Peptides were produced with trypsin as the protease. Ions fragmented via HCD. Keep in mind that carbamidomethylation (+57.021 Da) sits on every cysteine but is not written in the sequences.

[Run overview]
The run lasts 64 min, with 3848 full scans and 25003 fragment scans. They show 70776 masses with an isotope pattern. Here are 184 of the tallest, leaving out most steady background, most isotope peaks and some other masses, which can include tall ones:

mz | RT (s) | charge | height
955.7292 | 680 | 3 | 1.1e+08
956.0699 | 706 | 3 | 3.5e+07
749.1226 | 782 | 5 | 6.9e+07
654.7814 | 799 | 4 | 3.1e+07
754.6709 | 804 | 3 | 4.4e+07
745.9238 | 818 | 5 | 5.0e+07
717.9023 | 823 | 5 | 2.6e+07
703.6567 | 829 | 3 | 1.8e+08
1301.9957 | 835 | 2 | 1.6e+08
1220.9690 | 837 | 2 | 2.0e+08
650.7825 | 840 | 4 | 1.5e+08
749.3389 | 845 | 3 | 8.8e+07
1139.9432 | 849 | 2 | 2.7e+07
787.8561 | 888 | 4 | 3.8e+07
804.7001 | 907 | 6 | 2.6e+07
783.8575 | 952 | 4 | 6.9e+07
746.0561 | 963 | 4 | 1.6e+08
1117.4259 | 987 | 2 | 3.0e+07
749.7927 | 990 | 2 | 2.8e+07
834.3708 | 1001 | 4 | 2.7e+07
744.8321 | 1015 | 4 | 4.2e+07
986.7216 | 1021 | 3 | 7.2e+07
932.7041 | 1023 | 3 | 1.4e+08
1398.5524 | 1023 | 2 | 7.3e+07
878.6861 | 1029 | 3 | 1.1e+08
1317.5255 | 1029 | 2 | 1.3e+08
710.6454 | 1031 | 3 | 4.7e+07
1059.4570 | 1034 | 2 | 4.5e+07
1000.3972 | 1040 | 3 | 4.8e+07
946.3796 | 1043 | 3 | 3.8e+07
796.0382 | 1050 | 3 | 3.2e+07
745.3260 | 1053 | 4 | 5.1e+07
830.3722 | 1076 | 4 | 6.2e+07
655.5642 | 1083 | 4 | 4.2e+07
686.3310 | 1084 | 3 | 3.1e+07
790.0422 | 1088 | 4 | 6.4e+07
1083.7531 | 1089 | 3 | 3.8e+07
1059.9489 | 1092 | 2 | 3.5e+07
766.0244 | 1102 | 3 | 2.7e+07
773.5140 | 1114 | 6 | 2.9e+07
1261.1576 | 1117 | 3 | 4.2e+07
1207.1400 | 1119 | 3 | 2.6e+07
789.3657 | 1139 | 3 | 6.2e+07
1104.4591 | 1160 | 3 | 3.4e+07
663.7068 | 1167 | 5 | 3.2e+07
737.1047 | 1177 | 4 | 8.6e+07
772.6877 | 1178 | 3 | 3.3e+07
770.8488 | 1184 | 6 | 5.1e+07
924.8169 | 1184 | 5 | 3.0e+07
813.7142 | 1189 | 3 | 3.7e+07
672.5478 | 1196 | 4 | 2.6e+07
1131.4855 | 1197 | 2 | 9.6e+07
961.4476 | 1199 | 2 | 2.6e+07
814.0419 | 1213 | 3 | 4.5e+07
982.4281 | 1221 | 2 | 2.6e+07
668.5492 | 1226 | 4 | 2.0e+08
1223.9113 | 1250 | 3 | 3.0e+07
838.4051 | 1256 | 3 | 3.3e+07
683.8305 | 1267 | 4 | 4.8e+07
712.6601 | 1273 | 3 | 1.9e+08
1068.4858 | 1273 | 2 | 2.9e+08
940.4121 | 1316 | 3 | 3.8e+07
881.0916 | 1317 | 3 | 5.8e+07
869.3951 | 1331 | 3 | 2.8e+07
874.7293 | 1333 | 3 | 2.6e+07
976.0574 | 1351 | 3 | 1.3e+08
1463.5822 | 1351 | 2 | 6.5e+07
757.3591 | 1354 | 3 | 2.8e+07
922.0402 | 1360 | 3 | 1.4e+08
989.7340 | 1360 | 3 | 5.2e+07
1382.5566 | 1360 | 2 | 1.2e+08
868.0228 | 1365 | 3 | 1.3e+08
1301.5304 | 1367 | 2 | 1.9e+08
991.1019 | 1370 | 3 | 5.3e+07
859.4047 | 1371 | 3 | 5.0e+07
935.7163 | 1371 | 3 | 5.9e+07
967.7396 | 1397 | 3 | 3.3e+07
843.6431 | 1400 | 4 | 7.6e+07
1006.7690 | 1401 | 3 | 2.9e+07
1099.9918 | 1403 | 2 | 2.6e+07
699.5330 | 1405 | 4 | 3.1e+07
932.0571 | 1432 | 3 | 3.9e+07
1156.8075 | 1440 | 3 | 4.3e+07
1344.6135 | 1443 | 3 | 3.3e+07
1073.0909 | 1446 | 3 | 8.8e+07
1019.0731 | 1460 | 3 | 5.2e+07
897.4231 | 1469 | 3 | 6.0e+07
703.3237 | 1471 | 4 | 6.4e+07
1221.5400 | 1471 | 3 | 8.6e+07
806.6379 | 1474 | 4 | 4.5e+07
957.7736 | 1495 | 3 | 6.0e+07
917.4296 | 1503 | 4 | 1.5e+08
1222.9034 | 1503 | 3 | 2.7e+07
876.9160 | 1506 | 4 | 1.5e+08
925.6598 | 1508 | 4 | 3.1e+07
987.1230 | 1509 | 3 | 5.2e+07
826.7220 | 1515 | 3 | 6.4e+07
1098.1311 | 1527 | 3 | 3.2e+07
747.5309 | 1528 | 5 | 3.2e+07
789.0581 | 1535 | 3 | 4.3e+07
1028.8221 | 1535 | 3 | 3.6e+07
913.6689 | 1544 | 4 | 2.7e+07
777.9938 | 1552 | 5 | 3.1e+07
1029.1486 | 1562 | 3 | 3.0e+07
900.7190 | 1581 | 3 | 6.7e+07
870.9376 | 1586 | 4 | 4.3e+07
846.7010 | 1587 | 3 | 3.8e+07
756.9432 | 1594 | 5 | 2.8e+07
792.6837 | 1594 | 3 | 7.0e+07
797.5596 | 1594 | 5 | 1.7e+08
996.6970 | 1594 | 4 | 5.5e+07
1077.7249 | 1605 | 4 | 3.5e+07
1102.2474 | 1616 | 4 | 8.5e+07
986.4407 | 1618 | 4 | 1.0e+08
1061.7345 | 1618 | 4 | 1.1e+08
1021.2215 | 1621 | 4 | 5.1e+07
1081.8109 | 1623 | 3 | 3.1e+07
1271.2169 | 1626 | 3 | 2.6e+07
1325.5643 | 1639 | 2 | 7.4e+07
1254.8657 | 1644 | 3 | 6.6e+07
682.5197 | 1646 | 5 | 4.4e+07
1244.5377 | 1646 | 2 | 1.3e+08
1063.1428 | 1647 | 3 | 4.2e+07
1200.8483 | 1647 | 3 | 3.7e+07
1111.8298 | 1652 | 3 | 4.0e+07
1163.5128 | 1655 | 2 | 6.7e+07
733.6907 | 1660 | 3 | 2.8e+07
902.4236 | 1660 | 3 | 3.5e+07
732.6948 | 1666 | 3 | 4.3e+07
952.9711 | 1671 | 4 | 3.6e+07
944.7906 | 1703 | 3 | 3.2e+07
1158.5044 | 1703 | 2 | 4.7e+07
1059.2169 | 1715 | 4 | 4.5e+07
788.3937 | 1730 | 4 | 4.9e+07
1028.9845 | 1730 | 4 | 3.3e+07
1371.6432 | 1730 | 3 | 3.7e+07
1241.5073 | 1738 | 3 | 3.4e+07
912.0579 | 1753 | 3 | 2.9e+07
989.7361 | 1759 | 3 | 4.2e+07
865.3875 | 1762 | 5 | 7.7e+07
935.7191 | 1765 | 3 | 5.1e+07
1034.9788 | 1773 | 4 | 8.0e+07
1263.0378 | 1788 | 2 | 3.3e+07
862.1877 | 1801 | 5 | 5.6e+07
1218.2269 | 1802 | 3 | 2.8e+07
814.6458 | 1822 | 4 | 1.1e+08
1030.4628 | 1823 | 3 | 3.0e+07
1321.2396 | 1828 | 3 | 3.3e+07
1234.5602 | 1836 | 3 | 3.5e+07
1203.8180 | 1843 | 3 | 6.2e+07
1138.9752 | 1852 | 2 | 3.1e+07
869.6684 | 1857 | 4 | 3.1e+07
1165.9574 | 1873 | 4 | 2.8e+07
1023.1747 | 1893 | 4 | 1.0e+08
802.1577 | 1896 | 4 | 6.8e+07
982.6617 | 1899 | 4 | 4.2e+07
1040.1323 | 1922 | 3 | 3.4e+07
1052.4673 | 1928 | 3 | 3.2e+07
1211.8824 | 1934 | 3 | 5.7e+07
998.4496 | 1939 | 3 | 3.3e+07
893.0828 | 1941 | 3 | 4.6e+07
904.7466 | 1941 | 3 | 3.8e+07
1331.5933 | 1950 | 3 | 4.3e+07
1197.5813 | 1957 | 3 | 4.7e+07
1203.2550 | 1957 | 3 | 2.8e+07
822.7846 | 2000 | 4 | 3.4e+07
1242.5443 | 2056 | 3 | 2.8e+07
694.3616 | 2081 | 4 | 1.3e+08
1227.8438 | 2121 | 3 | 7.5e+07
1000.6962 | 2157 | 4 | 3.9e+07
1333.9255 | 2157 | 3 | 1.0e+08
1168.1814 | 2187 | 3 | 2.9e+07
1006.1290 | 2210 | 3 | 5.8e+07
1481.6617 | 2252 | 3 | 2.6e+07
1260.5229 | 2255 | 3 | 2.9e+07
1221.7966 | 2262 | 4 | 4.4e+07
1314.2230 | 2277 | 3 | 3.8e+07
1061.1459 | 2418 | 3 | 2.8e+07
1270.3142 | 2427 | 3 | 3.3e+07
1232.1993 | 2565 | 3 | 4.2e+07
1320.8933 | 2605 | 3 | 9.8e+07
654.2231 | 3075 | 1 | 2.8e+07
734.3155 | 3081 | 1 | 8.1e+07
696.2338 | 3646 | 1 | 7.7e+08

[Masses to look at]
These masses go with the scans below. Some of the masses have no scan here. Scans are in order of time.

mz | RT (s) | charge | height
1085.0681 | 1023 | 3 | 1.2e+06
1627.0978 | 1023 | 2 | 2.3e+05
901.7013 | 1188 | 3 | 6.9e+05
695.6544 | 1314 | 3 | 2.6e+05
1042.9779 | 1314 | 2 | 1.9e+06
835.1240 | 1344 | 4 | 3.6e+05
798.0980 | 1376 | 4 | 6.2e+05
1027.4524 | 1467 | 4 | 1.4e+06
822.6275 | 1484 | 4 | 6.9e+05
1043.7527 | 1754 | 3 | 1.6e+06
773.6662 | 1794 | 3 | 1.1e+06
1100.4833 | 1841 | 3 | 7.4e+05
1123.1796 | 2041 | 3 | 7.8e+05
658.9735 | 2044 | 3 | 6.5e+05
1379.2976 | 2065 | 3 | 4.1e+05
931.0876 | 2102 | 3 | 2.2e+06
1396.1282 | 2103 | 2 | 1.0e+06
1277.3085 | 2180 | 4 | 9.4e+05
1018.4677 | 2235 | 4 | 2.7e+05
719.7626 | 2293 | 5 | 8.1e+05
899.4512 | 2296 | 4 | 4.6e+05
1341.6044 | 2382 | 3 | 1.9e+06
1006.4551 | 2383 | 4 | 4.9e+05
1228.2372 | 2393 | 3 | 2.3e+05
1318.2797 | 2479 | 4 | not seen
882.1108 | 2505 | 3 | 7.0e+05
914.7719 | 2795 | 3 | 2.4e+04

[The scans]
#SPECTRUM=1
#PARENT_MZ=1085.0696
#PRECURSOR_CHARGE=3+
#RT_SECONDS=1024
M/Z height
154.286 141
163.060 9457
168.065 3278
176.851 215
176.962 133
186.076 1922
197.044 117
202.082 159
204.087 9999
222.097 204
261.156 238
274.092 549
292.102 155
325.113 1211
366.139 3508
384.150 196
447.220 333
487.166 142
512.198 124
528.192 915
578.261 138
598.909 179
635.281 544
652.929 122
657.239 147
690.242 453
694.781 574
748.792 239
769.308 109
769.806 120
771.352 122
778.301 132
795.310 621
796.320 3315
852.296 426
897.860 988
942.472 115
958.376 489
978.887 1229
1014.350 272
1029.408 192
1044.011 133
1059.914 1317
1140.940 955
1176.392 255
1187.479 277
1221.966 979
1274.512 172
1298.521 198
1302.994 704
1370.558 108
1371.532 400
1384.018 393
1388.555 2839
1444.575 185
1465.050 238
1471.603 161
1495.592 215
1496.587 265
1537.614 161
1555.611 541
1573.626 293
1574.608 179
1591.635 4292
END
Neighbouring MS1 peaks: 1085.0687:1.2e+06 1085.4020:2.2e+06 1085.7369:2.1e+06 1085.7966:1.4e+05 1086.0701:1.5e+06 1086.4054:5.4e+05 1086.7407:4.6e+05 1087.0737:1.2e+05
Marked peaks:
y2 +NK: 261.156
y4 +GE: 447.220
y5 +M: 578.261
y6 +G: 635.281
y7 +C: 795.310
y8 +Y: 958.376
y9 +A: 1029.408
y11 +TG: 1187.479
y12 +S: 1274.512
b2 +NS: 202.082
oxonium HexNAc-2H2O: 168.065
oxonium HexNAc-H2O: 186.076
oxonium HexNAc: 204.087
oxonium HexHexNAc: 366.139
oxonium Hex2HexNAc: 528.192
Y2+++: 598.909
Y3+++: 652.929
Y0++: 694.781
Y1++: 796.320
Y2++: 897.860
Y3++: 978.887
Y4++: 1059.914
Y5++: 1140.940
Y0: 1388.555
Y1: 1591.635
Best match: NSTGAYCGMGENK plus an N-glycan near 1865 Da; its composition is open [90%]

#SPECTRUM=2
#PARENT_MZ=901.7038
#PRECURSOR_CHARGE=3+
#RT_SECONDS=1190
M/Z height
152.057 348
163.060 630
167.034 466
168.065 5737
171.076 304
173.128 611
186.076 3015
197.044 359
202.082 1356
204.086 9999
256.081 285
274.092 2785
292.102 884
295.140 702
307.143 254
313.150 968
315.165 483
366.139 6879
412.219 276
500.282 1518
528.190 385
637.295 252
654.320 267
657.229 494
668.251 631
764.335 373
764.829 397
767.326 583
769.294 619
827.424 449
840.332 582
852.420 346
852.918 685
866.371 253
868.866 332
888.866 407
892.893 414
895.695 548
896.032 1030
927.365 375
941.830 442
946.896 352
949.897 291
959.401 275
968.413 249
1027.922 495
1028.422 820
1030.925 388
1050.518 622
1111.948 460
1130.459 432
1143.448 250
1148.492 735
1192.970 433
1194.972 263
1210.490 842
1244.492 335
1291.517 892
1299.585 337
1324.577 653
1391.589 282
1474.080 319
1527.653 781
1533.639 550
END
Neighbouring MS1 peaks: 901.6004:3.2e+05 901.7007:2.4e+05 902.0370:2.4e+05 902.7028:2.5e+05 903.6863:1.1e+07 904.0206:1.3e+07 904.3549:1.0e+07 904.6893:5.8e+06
Marked peaks:
y2 +CK: 307.143
y5 +SCN: 668.251
y6 +T: 769.294
y7 +A: 840.332
y8 +S: 927.365
y9 +T: 1028.422
y10 +D: 1143.448
y11 +T: 1244.492
y20++: 1130.459
y21++ +E: 1194.972
b2 +SN: 202.082
b3 +L: 315.165
b12: 1299.585
b16++: 888.866
b9-NH3: 968.413
b18-NH3++: 959.401
precursor-H2O+++: 895.695
precursor-NH3+++: 896.032
Best match: SNLETESSHQSVCTDTSATSCNCK [99%]

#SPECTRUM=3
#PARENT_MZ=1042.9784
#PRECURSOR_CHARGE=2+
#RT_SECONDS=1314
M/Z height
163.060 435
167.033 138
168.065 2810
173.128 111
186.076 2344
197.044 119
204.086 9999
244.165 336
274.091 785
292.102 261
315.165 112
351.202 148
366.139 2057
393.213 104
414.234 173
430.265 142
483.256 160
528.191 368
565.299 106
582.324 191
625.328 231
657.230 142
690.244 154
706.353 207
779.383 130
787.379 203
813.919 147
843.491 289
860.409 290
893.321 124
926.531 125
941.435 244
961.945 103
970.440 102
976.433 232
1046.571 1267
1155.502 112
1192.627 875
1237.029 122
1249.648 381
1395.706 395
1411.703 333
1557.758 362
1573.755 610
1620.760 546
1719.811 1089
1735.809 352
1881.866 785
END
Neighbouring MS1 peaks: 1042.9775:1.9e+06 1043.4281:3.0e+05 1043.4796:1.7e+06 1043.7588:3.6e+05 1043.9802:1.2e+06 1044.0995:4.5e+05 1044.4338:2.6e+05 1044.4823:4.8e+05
Marked peaks:
y2 +PK: 244.165
y4 +SV: 430.265
b3 +TVN: 315.165
b4 +V: 414.234
b5-H2O: 483.256
b6-H2O: 582.324
a2: 173.128
oxonium HexNAc-2H2O: 168.065
oxonium HexNAc-H2O: 186.076
oxonium HexNAc: 204.086
oxonium HexHexNAc: 366.139
oxonium Hex2HexNAc: 528.191
Y2++: 625.328
Y3++: 706.353
Y4++: 787.379
Y0: 843.491
Y1: 1046.571
Y1+Fuc: 1192.627
Y2: 1249.648
Y2+Fuc: 1395.706
Y3: 1411.703
Y4: 1573.755
Y5: 1735.809
Best match: TVNVSVPK with an N-glycan of about 1241 Da, composition not settled [90%]

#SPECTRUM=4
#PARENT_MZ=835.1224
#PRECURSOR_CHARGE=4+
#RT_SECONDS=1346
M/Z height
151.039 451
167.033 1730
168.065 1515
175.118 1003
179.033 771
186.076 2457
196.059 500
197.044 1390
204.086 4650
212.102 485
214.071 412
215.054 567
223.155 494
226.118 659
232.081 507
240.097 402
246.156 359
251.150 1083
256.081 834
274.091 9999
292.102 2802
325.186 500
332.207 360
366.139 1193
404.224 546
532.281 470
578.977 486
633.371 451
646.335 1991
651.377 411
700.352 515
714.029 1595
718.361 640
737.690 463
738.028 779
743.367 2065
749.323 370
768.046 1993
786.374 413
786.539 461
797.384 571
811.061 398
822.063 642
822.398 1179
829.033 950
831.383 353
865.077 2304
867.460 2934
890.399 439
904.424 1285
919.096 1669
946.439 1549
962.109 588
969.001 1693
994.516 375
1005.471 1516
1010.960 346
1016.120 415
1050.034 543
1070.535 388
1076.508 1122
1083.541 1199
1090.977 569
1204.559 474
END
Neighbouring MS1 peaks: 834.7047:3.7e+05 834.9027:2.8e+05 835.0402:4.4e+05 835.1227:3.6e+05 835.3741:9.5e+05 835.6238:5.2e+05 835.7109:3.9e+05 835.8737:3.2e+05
Marked peaks: -
Best match: no confident match

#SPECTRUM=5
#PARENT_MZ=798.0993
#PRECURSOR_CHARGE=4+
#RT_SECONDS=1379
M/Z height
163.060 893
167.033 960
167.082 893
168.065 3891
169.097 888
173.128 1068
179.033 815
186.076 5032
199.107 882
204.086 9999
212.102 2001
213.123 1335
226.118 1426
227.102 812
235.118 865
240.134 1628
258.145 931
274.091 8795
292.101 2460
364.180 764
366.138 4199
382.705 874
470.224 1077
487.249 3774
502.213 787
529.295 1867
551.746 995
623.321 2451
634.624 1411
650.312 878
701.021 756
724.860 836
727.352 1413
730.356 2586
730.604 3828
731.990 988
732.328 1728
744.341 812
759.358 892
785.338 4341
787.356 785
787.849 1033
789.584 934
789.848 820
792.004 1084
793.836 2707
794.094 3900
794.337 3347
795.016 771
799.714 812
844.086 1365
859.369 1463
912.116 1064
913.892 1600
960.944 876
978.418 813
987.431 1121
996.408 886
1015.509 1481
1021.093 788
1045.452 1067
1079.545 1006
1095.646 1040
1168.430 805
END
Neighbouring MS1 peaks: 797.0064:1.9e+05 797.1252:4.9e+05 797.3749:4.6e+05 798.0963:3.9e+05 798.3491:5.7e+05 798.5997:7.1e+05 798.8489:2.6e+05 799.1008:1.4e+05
Marked peaks:
y4: 487.249
y5 +Y: 650.312
y8 +GEC: 996.408
y13++: 785.338
y16++ +GAE: 913.892
y17++ +F: 987.431
y26+++: 1021.093
b2 +KE: 258.145
b4 +ED: 502.213
b6 +LE: 744.341
b7 +D: 859.369
b9++ +KN[Deamidated]: 551.746
b19+++: 731.990
y4-NH3: 470.224
y17-H2O++: 978.418
b2-H2O: 240.134
precursor-NH3++++: 793.836
b19+++ M+1: 732.328
Best match: KEEDLEDKN[Deamidated]NFGAEPPHQNGECYPNEK [60%]; KEEDLEDKNN[Deamidated]FGAEPPHQNGECYPNEK [20%]; none of these [20%]
Positional isomers that this scan does not fully resolve.

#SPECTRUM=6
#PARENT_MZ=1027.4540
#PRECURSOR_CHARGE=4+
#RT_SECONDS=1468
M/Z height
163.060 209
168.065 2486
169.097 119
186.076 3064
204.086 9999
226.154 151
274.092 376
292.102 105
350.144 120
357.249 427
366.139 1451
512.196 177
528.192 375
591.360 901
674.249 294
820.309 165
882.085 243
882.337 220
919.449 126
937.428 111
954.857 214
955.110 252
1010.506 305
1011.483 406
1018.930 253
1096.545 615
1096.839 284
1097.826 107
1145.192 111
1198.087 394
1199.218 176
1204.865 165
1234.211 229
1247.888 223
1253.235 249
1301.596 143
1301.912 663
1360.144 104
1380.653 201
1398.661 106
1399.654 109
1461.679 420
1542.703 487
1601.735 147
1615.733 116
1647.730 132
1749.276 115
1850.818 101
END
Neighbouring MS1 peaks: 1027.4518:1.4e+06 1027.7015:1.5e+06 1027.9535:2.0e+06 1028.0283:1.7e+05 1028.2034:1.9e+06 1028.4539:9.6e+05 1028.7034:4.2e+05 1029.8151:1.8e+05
Marked peaks: -
Best match: no confident match

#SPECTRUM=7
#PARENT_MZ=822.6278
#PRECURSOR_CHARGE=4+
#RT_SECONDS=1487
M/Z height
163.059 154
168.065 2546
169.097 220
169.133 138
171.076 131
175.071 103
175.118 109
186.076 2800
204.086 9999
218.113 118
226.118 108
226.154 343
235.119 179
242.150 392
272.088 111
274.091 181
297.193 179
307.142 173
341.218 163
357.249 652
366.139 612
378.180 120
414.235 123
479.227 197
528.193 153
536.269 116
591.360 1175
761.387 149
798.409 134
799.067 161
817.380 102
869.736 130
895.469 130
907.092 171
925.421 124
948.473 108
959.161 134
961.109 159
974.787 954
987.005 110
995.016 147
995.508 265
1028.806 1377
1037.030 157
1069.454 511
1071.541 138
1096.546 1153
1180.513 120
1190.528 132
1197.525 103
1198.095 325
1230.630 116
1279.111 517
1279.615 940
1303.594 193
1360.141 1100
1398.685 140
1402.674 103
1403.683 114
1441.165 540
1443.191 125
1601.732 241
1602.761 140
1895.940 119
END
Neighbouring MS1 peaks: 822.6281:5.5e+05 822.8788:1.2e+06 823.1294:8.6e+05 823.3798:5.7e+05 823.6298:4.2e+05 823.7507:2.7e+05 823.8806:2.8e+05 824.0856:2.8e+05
Marked peaks:
y3 +PIK: 357.249
y5 +PH: 591.360
b2 +AP: 169.097
b3 +K: 297.193
oxonium HexNAc-2H2O: 168.065
oxonium HexNAc-H2O: 186.076
oxonium HexNAc: 204.086
oxonium HexHexNAc: 366.139
oxonium Hex2HexNAc: 528.193
Y2+++: 799.067
Y4+++: 907.092
Y5+++: 961.109
Y0++: 995.016
Y1++: 1096.546
Y2++: 1198.095
Y3++: 1279.111
Y4++: 1360.141
Y5++: 1441.165
int PK: 226.154
int PH: 235.119
Y3++ M+1: 1279.615
Best match: APKPVEMVENSTDPHPIK plus an N-glycan near 1298 Da; its composition is open [90%]

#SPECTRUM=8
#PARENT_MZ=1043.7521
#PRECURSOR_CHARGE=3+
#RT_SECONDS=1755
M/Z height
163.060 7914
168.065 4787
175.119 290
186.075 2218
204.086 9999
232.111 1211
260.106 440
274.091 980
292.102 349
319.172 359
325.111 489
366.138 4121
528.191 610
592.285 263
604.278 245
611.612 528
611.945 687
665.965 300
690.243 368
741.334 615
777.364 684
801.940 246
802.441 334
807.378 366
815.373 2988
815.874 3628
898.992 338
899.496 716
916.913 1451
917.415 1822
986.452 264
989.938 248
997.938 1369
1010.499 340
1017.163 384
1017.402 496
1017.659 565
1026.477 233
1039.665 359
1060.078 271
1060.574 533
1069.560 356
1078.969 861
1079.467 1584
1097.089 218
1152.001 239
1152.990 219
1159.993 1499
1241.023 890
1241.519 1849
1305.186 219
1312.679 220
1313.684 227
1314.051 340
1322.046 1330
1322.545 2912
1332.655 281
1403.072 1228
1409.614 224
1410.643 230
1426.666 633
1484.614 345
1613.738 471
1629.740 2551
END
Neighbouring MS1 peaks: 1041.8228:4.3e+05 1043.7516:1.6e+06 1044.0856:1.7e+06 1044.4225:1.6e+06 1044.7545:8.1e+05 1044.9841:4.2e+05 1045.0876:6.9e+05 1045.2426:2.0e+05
Marked peaks:
y4: 604.278
y5 +H: 741.334
b8: 986.452
oxonium HexNAc-2H2O: 168.065
oxonium HexNAc-H2O: 186.075
oxonium HexNAc: 204.086
oxonium HexHexNAc: 366.138
oxonium Hex2HexNAc: 528.191
Y2+++: 611.612
Y1++: 815.373
Y2++: 916.913
Y3++: 997.938
Y4++: 1078.969
Y5++: 1159.993
Y0: 1426.666
Y1: 1629.740
Y2+++ M+1: 611.945
Y1++ M+1: 815.874
Y2++ M+1: 917.415
Y4++ M+1: 1079.467
Best match: DLNETIHYMYK, glycosylated (about 1703 Da of glycan, composition uncertain) [90%]

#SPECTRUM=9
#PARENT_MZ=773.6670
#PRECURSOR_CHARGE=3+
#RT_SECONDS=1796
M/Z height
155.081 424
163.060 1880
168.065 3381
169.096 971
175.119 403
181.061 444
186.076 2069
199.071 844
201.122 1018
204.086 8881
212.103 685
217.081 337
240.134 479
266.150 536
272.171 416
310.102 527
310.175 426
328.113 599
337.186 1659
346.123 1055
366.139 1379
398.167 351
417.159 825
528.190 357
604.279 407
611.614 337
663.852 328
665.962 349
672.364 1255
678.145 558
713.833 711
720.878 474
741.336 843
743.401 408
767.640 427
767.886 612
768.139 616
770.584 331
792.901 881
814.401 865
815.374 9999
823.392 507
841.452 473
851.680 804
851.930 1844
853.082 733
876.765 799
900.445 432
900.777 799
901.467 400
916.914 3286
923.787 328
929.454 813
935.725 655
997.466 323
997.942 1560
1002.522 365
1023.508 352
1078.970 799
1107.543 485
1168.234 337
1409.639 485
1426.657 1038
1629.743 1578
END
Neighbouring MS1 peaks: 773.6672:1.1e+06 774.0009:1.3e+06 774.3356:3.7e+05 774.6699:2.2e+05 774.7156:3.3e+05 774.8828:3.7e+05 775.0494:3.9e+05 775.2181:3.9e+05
Marked peaks:
y2 +YK: 310.175
y4 +YM: 604.279
y5 +H: 741.336
b7: 823.392
a2: 201.122
oxonium HexNAc-2H2O: 168.065
oxonium HexNAc-H2O: 186.076
oxonium HexNAc: 204.086
oxonium HexHexNAc: 366.139
oxonium Hex2HexNAc: 528.190
Y2+++: 611.614
Y0++: 713.833
Y1++: 815.374
Y2++: 916.914
Y3++: 997.942
Y4++: 1078.970
Y0: 1426.657
Y1: 1629.743
Best match: DLN[Glycan:HexNAc2Hex3]ETIHYMYK [90%]

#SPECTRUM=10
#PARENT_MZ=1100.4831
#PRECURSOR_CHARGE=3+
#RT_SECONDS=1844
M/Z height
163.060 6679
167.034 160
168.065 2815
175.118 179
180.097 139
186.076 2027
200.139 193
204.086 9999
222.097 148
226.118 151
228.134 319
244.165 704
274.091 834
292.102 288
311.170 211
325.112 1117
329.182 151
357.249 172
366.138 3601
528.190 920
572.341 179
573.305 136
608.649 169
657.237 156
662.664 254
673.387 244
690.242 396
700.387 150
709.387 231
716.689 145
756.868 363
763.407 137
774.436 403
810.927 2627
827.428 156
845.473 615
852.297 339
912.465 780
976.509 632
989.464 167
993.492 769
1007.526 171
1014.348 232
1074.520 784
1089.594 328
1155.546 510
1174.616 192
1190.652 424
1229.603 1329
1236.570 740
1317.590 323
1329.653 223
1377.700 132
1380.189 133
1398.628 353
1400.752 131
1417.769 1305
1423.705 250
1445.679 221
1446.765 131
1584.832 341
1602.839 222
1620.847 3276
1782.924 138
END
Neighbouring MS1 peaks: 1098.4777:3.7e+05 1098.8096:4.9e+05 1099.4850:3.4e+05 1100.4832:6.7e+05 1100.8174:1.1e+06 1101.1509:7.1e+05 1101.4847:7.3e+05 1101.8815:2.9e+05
Marked peaks:
y2 +PK: 244.165
y3 +L: 357.249
y5 +SQ: 572.341
y6 +T: 673.387
y7 +T: 774.436
y8 +A: 845.473
y9 +M: 976.509
y10 +L: 1089.594
y11 +T: 1190.652
b2 +NL: 228.134
b3 +T: 329.182
b5 +LM: 573.305
b11: 1174.616
b3-H2O: 311.170
a2: 200.139
oxonium HexNAc-2H2O: 168.065
oxonium HexNAc-H2O: 186.076
oxonium HexNAc: 204.086
oxonium NeuAc-H2O: 274.091
oxonium NeuAc: 292.102
oxonium HexHexNAc: 366.138
oxonium Hex2HexNAc: 528.190
Y2+++: 608.649
oxonium HexHexNAcNeuAc: 657.237
Y3+++: 662.664
Y0++: 709.387
Y4+++: 716.689
Y1++: 810.927
Y2++: 912.465
Y3++: 993.492
Y4++: 1074.520
Y5++: 1155.546
Y0: 1417.769
Y1: 1620.847
Best match: NLTLMATTSQLPK with an N-glycan of about 1882 Da, composition not settled [90%]

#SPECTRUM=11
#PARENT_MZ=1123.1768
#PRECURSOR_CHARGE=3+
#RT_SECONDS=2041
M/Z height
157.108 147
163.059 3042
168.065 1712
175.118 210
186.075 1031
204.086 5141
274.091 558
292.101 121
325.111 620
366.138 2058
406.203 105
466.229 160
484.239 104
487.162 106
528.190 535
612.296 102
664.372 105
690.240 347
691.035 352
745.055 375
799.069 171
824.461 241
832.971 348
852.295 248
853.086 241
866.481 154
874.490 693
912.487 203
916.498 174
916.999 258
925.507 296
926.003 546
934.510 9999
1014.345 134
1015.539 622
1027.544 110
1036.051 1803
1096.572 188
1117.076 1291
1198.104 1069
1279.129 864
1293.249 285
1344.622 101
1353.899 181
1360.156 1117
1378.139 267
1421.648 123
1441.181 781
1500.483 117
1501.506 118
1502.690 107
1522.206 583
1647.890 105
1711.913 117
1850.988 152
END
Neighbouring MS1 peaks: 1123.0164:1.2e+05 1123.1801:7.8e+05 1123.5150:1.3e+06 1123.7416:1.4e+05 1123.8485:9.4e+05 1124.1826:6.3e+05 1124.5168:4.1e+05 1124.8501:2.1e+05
Marked peaks:
y1 +R: 175.118
y4 +SGS: 406.203
b6: 664.372
y1-H2O: 157.108
oxonium HexNAc-2H2O: 168.065
oxonium HexNAc-H2O: 186.075
oxonium HexNAc: 204.086
oxonium HexHexNAc: 366.138
oxonium Hex2HexNAc: 528.190
Y2+++: 691.035
Y3+++: 745.055
Y4+++: 799.069
Y0++: 832.971
Y5+++: 853.086
Y1++: 934.510
Y2++: 1036.051
Y3++: 1117.076
Y4++: 1198.104
Y5++: 1279.129
Best match: RPPLAELAALNLSGSR plus an N-glycan near 1703 Da; its composition is open [90%]

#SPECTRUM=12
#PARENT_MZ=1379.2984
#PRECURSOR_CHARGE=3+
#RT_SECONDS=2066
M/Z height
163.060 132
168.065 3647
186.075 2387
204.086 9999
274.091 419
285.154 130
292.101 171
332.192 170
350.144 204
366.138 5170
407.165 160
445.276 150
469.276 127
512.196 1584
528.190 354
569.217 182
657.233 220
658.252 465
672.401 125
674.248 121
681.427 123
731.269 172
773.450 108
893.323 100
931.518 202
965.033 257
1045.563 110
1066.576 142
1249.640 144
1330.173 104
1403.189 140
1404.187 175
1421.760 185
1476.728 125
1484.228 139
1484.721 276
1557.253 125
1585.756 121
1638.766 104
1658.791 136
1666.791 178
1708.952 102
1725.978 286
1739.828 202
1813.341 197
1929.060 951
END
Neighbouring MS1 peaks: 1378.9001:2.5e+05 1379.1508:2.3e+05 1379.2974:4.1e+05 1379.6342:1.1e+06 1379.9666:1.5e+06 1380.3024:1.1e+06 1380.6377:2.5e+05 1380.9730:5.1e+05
Marked peaks:
y3 +GQK: 332.192
y4 +L: 445.276
y7 +GAV: 672.401
y8 +T: 773.450
y10 +GT: 931.518
y11 +N: 1045.563
b3 +GLN: 285.154
b5 +IA: 469.276
b7 +LV: 681.427
oxonium HexNAc-2H2O: 168.065
oxonium HexNAc-H2O: 186.075
oxonium HexNAc: 204.086
oxonium NeuAc-H2O: 274.091
oxonium NeuAc: 292.101
oxonium HexHexNAc: 366.138
oxonium HexHexNAcFuc: 512.196
oxonium Hex2HexNAc: 528.190
oxonium HexHexNAcNeuAc: 657.233
Y1++: 965.033
Y2++: 1066.576
Y0: 1725.978
Y1: 1929.060
Best match: GLNIALVNGTTGAVLGQK plus an N-glycan near 2409 Da; its composition is open, taking the precursor as the M+1 isotope peak [90%]

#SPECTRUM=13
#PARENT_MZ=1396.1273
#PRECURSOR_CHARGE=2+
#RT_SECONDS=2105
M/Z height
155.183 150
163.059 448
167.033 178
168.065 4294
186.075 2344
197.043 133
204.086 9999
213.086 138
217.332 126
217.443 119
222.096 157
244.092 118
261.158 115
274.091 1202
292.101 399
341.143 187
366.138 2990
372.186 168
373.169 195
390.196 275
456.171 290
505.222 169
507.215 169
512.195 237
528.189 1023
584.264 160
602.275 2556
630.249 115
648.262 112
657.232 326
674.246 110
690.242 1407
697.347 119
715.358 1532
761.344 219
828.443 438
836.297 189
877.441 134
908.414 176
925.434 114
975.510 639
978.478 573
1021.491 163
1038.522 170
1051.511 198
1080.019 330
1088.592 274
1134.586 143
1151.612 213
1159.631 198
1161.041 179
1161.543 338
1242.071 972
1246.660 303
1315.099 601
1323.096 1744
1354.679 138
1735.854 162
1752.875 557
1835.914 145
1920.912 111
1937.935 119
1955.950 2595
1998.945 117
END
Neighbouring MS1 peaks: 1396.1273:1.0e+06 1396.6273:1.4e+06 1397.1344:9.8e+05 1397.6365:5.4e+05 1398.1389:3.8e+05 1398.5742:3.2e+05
Marked peaks:
y3 +QDK: 390.196
y4 +D: 505.222
y5 +P: 602.275
y6 +L: 715.358
y7 +I: 828.443
y8 +F: 975.510
y9 +L: 1088.592
y10 +A: 1159.631
y11 +S: 1246.660
b5: 507.215
b9: 925.434
b10 +I: 1038.522
b11 +L: 1151.612
y3-H2O: 372.186
y3-NH3: 373.169
y5-H2O: 584.264
y6-H2O: 697.347
b7-NH3: 648.262
b8-NH3: 761.344
b9-NH3: 908.414
b10-NH3: 1021.491
b11-NH3: 1134.586
oxonium HexNAc-2H2O: 168.065
oxonium HexNAc-H2O: 186.075
oxonium HexNAc: 204.086
oxonium HexHexNAc: 366.138
oxonium HexHexNAcFuc: 512.195
oxonium Hex2HexNAc: 528.189
Y1++: 978.478
Y1+Fuc++: 1051.511
Y2++: 1080.019
Y3++: 1161.041
Y4++: 1242.071
Y5++: 1323.096
Y0: 1752.875
Y1: 1955.950
int PD: 213.086
int DQ: 244.092
int LF: 261.158
int PDQ: 341.143
int PDQD: 456.171
Y3++ M+1: 1161.543
Best match: YTGNASALFILPDQDK, glycosylated (about 1038 Da of glycan, composition uncertain) [90%]

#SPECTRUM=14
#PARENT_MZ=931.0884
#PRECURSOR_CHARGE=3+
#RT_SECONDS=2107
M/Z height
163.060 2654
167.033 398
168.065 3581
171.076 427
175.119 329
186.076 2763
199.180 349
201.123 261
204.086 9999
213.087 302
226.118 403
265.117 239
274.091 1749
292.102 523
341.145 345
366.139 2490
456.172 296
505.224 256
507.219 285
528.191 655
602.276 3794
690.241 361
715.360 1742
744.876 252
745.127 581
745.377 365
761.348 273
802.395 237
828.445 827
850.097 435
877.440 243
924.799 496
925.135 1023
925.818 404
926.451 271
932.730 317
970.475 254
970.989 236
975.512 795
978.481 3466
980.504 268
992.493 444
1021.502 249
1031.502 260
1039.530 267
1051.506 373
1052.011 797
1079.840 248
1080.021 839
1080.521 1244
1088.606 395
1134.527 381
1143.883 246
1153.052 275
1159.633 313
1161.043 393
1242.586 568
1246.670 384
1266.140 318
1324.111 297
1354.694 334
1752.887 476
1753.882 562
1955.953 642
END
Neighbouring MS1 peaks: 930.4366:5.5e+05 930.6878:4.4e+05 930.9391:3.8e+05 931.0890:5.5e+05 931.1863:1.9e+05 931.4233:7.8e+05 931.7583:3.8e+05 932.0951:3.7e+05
Marked peaks:
y4: 505.224
y5 +P: 602.276
y6 +L: 715.360
y7 +I: 828.445
y8 +F: 975.512
y10 +AL: 1159.633
y11 +S: 1246.670
b2 +YT: 265.117
b5 +GNA: 507.219
b8-NH3: 761.348
b10-NH3: 1021.502
oxonium HexNAc-2H2O: 168.065
oxonium HexNAc-H2O: 186.076
oxonium HexNAc: 204.086
oxonium HexHexNAc: 366.139
oxonium Hex2HexNAc: 528.191
Y1++: 978.481
Y1+Fuc++: 1051.506
Y2++: 1080.021
Y2+Fuc++: 1153.052
Y3++: 1161.043
Y0: 1752.887
Y1: 1955.953
int PD: 213.087
int PDQ: 341.145
int PDQD: 456.172
Y1+Fuc++ M+1: 1052.011
Y2++ M+1: 1080.521
Y0 M+1: 1753.882
Best match: YTGNASALFILPDQDK carrying about 1038 Da of N-glycan of unsettled composition [90%]

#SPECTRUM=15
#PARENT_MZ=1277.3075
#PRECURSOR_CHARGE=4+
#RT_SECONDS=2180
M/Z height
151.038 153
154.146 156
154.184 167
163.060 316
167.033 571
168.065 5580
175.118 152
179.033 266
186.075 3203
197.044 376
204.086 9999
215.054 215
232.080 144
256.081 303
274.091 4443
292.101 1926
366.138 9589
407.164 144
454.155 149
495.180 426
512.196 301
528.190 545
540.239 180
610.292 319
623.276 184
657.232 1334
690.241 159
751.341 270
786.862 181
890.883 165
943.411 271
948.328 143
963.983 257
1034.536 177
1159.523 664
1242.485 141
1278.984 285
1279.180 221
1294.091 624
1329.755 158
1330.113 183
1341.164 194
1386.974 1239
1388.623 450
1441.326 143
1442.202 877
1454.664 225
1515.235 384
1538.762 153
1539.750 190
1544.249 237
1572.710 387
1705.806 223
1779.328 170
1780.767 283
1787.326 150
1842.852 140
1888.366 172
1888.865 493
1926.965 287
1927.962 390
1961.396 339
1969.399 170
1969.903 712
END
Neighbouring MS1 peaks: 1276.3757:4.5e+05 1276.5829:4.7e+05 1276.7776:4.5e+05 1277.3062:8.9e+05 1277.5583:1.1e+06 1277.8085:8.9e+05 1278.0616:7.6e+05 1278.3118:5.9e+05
Marked peaks: -
Best match: no peptide assigned

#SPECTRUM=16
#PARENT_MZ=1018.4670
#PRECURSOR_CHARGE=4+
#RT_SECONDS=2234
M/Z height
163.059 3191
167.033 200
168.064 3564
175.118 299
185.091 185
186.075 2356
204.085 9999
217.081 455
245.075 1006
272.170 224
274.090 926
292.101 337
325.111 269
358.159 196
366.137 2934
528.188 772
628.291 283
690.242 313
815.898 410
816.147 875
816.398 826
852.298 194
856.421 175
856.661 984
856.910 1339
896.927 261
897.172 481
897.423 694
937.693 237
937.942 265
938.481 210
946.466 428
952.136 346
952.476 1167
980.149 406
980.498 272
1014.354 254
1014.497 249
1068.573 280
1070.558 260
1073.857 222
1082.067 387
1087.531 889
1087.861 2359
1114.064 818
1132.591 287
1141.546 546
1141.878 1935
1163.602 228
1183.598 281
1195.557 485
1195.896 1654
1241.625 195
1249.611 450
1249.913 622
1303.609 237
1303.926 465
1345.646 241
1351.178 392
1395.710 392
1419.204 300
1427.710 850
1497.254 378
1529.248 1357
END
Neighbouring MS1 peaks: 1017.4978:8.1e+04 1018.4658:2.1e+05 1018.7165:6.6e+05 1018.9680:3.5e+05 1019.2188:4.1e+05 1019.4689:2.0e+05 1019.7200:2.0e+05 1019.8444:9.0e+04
Marked peaks:
y1 +R: 175.118
y2 +P: 272.170
y7: 946.466
y18++: 1070.558
y19++ +S: 1114.064
y20++ +V: 1163.602
b2 +DE: 245.075
b3 +I: 358.159
b6 +GNV: 628.291
y9-CH4SO: 1068.573
y10-CH4SO: 1183.598
y19-CH4SO++: 1082.067
b12-NH3: 1249.611
b17-NH3++: 896.927
a2: 217.081
oxonium HexNAc-2H2O: 168.064
oxonium HexNAc-H2O: 186.075
oxonium HexNAc: 204.085
oxonium HexHexNAc: 366.137
oxonium Hex2HexNAc: 528.188
Y2++++: 815.898
Y3++++: 856.421
Y0+++: 952.136
Y2+++: 1087.531
Y3+++: 1141.546
Y4+++: 1195.557
Y0++: 1427.710
Y1++: 1529.248
Y2++++ M+1: 816.147
Y2++++ M+2: 816.398
Y2+++ M+1: 1087.861
Y3+++ M+1: 1141.878
Y4+++ M+1: 1195.896
Best match: DEIGNVSTSHLLILDDSVEM[Oxidation]EIRPR carrying about 1216 Da of N-glycan of unsettled composition [90%]

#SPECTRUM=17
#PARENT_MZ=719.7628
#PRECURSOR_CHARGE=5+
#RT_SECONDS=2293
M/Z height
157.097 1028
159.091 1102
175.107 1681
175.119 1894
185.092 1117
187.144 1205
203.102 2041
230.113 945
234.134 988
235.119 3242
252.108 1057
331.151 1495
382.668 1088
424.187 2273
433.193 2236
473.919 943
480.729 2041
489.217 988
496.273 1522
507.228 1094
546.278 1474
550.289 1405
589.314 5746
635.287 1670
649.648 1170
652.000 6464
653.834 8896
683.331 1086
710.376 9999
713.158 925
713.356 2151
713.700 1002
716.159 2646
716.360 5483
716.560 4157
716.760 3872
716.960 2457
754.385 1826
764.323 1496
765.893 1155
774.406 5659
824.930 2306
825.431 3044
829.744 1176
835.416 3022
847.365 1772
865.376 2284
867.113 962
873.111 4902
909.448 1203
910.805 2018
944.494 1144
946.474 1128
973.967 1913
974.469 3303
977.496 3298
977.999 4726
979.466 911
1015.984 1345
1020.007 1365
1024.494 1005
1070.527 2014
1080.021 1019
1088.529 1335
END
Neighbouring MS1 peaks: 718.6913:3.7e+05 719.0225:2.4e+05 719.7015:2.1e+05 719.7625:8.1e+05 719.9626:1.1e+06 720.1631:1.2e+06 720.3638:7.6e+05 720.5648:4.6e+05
Marked peaks:
y1 +R: 175.119
y9++: 496.273
y10++ +W: 589.314
y11++ +E: 653.834
y12++ +I: 710.376
y12+++: 473.919
y13++ +Q: 774.406
y14++ +T: 824.930
y14+++: 550.289
y16++ +NE: 946.474
y17++ +F: 1020.007
y18++ +T: 1070.527
y21+++ +LNH: 835.416
y22+++ +L: 873.111
y23+++ +I: 910.805
y24+++ +T: 944.494
b2 +HP: 235.119
b5 +NGT: 507.228
b6 +Q: 635.287
b7 +E: 764.323
b7++: 382.668
b8 +T: 865.376
b8++: 433.193
b10++ +IL: 546.278
b16++: 909.448
b17++ +E: 973.967
b17+++: 649.648
b18++ +T: 1024.494
b18+++: 683.331
b19++ +Q: 1088.529
y13-NH3++: 765.893
b3-H2O: 331.151
b5-H2O: 489.217
b8-H2O: 847.365
b8-H2O++: 424.187
b9-H2O++: 480.729
b18-NH3++: 1015.984
precursor-H2O^5: 716.159
precursor-NH3^5: 716.360
int TQ: 230.113
int NH: 252.108
imm(W): 159.091
precursor-NH3^5 M+1: 716.560
precursor-NH3^5 M+2: 716.760
precursor-NH3^5 M+3: 716.960
y14++ M+1: 825.431
b17++ M+1: 974.469
Best match: HPNGTQETILLNHTFNETQIEWFRAGSALNR [99%]

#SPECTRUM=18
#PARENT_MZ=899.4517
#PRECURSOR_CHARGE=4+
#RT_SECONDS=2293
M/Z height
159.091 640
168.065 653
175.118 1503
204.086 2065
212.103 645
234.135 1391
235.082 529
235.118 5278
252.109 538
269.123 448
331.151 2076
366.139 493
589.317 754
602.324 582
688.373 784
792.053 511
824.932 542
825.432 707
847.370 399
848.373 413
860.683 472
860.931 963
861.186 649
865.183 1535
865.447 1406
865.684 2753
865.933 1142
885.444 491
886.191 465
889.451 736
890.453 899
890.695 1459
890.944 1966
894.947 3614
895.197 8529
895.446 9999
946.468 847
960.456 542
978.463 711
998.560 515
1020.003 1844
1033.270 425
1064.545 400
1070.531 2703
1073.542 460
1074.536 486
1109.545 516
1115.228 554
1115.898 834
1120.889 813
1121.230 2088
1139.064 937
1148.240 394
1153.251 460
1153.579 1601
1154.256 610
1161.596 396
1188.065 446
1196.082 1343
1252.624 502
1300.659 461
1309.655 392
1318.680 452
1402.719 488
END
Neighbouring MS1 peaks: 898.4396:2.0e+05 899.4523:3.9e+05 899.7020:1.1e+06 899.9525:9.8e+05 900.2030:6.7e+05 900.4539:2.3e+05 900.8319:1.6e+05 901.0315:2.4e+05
Same neutral mass as scan 17, in a different charge state and at about the same time. Shared peaks include scan 17's b2, y1, y10++, y14++, y16++, y17++ and y18++.
Marked peaks:
y1 +R: 175.118
y7: 688.373
y10++ +WFR: 589.317
y14++: 824.932
y15++ +E: 889.451
y16++ +N: 946.468
y17++ +F: 1020.003
y18++ +T: 1070.531
y19++ +H: 1139.064
y20++ +N: 1196.082
y21++ +L: 1252.624
y29+++: 1120.889
y30+++ +P: 1153.251
y30++++: 865.183
b2 +HP: 235.118
b9: 978.463
b12 +LLN: 1318.680
y12-NH3: 1402.719
b3-H2O: 331.151
b8-H2O: 847.370
b9-H2O: 960.456
b10-H2O: 1073.542
b12-H2O: 1300.659
precursor-H2O++++: 894.947
precursor-NH3++++: 895.197
int PN: 212.103
int NH: 252.109
int PNG: 269.123
imm(W): 159.091
y14++ M+1: 825.432
b8-H2O M+1: 848.373
precursor-NH3++++ M+1: 895.446
b10-H2O M+1: 1074.536
y29+++ M+1: 1121.230
y30+++ M+1: 1153.579
Best match: HPNGTQETILLNHTFNETQIEWFRAGSALNR [90%]

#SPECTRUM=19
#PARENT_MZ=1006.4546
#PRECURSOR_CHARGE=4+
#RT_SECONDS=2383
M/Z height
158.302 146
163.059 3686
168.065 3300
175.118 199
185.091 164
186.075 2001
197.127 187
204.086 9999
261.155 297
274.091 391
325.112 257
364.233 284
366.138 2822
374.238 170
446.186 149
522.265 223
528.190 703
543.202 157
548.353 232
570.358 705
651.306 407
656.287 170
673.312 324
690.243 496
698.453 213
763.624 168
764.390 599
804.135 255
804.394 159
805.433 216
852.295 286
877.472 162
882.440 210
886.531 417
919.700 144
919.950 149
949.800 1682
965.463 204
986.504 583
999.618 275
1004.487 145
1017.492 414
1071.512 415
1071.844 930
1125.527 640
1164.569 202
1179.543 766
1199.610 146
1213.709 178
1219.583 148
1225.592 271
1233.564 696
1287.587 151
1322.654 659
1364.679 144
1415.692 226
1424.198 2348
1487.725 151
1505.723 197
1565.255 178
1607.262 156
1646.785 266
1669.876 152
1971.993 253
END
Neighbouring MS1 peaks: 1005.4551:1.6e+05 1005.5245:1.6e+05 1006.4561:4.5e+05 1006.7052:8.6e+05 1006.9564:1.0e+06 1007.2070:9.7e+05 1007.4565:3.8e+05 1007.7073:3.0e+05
Marked peaks:
y2 +NK: 261.155
y3 +L: 374.238
y5 +PV: 570.358
y6 +K: 698.453
y8 +ST: 886.531
y9 +L: 999.618
y11 +DV: 1213.709
y17: 1971.993
y17++: 986.504
b4: 446.186
b6 +NI: 673.312
b5-NH3: 543.202
b6-NH3: 656.287
oxonium HexNAc-2H2O: 168.065
oxonium HexNAc-H2O: 186.075
oxonium HexNAc: 204.086
oxonium HexHexNAc: 366.138
oxonium Hex2HexNAc: 528.190
Y1+++: 949.800
Y2+++: 1017.492
Y3+++: 1071.512
Y4+++: 1125.527
Y5+++: 1179.543
Y0++: 1322.654
Y1++: 1424.198
int PV: 197.127
Y3+++ M+1: 1071.844
Best match: TSQENISFETMYDVLSTKPVLNK carrying about 1378 Da of N-glycan of unsettled composition [90%]

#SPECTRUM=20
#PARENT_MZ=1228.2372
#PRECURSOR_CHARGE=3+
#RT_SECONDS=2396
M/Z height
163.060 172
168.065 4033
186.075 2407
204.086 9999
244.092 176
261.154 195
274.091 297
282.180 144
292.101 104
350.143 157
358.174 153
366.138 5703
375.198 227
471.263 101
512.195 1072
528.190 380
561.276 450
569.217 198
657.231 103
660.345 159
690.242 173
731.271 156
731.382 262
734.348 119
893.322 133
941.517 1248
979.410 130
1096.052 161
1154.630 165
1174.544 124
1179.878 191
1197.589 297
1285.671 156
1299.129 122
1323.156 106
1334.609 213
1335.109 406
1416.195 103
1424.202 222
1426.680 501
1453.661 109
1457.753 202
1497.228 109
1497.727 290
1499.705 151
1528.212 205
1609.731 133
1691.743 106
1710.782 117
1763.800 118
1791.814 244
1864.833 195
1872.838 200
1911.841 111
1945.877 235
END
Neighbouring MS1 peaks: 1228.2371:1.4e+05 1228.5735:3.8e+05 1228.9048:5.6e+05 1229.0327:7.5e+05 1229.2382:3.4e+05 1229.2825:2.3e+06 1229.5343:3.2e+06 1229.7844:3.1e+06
Marked peaks: -
Best match: no peptide assigned

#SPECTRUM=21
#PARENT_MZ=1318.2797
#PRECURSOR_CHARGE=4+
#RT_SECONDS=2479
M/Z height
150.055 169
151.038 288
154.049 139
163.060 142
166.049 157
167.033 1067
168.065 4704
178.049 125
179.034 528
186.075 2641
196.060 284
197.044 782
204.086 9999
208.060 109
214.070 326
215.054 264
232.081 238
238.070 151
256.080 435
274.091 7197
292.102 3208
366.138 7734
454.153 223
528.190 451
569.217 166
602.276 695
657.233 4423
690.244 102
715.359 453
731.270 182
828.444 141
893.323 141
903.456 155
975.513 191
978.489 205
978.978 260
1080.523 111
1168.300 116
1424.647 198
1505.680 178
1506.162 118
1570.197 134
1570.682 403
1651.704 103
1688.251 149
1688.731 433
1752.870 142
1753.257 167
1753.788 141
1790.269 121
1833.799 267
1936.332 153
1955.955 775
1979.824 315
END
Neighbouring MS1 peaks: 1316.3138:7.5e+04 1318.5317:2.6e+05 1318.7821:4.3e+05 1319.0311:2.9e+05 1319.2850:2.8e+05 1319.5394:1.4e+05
Marked peaks:
y5: 602.276
y6 +L: 715.359
y7 +I: 828.444
y8 +F: 975.513
oxonium HexNAc-2H2O: 168.065
oxonium HexNAc-H2O: 186.075
oxonium HexNAc: 204.086
oxonium NeuAc-H2O: 274.091
oxonium NeuAc: 292.102
oxonium HexHexNAc: 366.138
oxonium Hex2HexNAc: 528.190
oxonium HexHexNAcNeuAc: 657.233
Y1++: 978.489
Y0: 1752.870
Y1: 1955.955
Best match: YTGN[Glycan:HexNAc6Hex7NeuAc4]ASALFILPDQDK [90%]

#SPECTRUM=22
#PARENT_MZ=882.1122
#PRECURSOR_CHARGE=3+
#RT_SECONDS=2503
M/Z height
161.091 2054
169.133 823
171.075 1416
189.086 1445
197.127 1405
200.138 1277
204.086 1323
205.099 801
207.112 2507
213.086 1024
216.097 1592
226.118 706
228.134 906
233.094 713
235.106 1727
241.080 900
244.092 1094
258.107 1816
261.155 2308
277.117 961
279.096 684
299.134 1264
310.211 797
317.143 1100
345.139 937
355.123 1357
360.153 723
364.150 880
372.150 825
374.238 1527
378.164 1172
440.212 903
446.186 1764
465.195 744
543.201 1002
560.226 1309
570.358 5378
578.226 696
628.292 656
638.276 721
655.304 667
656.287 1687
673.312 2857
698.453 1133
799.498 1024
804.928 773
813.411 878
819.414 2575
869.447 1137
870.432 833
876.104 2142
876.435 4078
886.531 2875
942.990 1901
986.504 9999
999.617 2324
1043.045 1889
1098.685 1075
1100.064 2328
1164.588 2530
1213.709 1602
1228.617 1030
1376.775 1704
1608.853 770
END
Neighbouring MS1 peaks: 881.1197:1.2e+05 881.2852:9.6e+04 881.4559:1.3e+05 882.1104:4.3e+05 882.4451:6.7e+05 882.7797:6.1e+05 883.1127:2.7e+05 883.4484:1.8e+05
Marked peaks:
y2 +NK: 261.155
y3 +L: 374.238
y5 +PV: 570.358
y6 +K: 698.453
y7 +T: 799.498
y8 +S: 886.531
y9 +L: 999.617
y10 +V: 1098.685
y11 +D: 1213.709
y12 +Y: 1376.775
y14 +TM: 1608.853
y14++: 804.928
y15++ +E: 869.447
y16++ +F: 942.990
y17++ +S: 986.504
y18++ +I: 1043.045
y19++ +N: 1100.064
y20++ +E: 1164.588
y21++ +Q: 1228.617
y21+++: 819.414
b2 +TS: 189.086
b3 +Q: 317.143
b4 +E: 446.186
b5 +N: 560.226
b6 +I: 673.312
b2-H2O: 171.075
b3-H2O: 299.134
b5-NH3: 543.201
b6-H2O: 655.304
b6-NH3: 656.287
a2: 161.091
precursor-H2O+++: 876.104
precursor-NH3+++: 876.435
int PV-CO: 169.133
int PV: 197.127
int NI-CO: 200.138
int TM-CO: 205.099
int SF-CO: 207.112
int SQ: 216.097
int NI: 228.134
int TM: 233.094
int SF: 235.106
int EN: 244.092
int QE: 258.107
int FE: 277.117
int YD: 279.096
int PVL: 310.211
int SQE: 345.139
int FET-H2O: 360.153
int SFE: 364.150
int QEN: 372.150
int FET: 378.164
int SFET: 465.195
Best match: TSQENISFETMYDVLSTKPVLNK [99%]

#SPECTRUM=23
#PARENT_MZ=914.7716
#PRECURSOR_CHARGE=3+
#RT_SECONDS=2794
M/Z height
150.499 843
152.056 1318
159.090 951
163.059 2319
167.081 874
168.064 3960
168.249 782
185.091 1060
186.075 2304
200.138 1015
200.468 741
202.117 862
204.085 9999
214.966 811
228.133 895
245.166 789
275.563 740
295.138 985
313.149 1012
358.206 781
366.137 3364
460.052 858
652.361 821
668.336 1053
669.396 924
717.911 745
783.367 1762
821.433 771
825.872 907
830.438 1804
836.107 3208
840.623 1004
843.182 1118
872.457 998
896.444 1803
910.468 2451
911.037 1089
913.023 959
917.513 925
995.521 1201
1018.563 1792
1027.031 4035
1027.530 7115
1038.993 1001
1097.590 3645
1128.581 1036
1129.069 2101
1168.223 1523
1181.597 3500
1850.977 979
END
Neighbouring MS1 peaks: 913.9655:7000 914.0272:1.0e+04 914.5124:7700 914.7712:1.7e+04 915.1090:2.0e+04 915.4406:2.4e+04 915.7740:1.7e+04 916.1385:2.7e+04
Marked peaks:
y4: 358.206
y6 +YF: 668.336
y7 +D: 783.367
y8 +L: 896.444
y9 +V: 995.521
y10 +W: 1181.597
b2 +LN: 228.133
b6: 669.396
b6-NH3: 652.361
a2: 200.138
oxonium HexNAc-2H2O: 168.064
oxonium HexNAc-H2O: 186.075
oxonium HexNAc: 204.085
oxonium HexHexNAc: 366.137
Y1++: 1027.031
Y2++: 1128.581
imm(W): 159.090
Y1++ M+1: 1027.530
Best match: LN[Glycan:HexNAc2Hex3]ITNIWVLDYFGGPK [90%]

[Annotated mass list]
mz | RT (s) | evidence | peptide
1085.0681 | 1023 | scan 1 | NSTGAYCGMGENK carrying about 1865 Da of N-glycan of unsettled composition
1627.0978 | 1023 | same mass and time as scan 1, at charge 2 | NSTGAYCGMGENK carrying about 1865 Da of N-glycan of unsettled composition
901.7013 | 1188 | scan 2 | SNLETESSHQSVCTDTSATSCNCK
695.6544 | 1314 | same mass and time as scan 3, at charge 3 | TVNVSVPK plus an N-glycan near 1241 Da; its composition is open
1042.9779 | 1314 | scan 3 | TVNVSVPK carrying about 1241 Da of N-glycan of unsettled composition
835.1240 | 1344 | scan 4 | unknown
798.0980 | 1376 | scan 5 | KEEDLEDKN[Deamidated]NFGAEPPHQNGECYPNEK (uncertain)
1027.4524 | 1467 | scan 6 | unknown
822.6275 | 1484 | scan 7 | APKPVEMVENSTDPHPIK with an N-glycan of about 1298 Da, composition not settled
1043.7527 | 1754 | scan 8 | DLNETIHYMYK plus an N-glycan near 1703 Da; its composition is open
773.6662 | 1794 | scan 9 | DLN[Glycan:HexNAc2Hex3]ETIHYMYK
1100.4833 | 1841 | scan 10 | NLTLMATTSQLPK, glycosylated (about 1882 Da of glycan, composition uncertain)
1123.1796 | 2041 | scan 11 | RPPLAELAALNLSGSR, glycosylated (about 1703 Da of glycan, composition uncertain)
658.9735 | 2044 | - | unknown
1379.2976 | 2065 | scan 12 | GLNIALVNGTTGAVLGQK, glycosylated (about 2409 Da of glycan, composition uncertain), taking the precursor as the M+1 isotope peak
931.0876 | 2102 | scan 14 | YTGNASALFILPDQDK plus an N-glycan near 1038 Da; its composition is open
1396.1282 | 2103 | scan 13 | YTGNASALFILPDQDK with an N-glycan of about 1038 Da, composition not settled
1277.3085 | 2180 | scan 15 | unknown
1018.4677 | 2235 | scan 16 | DEIGNVSTSHLLILDDSVEM[Oxidation]EIRPR with an N-glycan of about 1216 Da, composition not settled
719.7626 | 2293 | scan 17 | HPNGTQETILLNHTFNETQIEWFRAGSALNR
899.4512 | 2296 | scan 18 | HPNGTQETILLNHTFNETQIEWFRAGSALNR
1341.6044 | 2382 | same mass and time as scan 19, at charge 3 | TSQENISFETMYDVLSTKPVLNK carrying about 1378 Da of N-glycan of unsettled composition
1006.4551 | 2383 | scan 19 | TSQENISFETMYDVLSTKPVLNK carrying about 1378 Da of N-glycan of unsettled composition
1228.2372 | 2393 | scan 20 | unknown
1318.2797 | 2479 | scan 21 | YTGN[Glycan:HexNAc6Hex7NeuAc4]ASALFILPDQDK
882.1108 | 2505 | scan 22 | TSQENISFETMYDVLSTKPVLNK
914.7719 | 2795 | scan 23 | LN[Glycan:HexNAc2Hex3]ITNIWVLDYFGGPK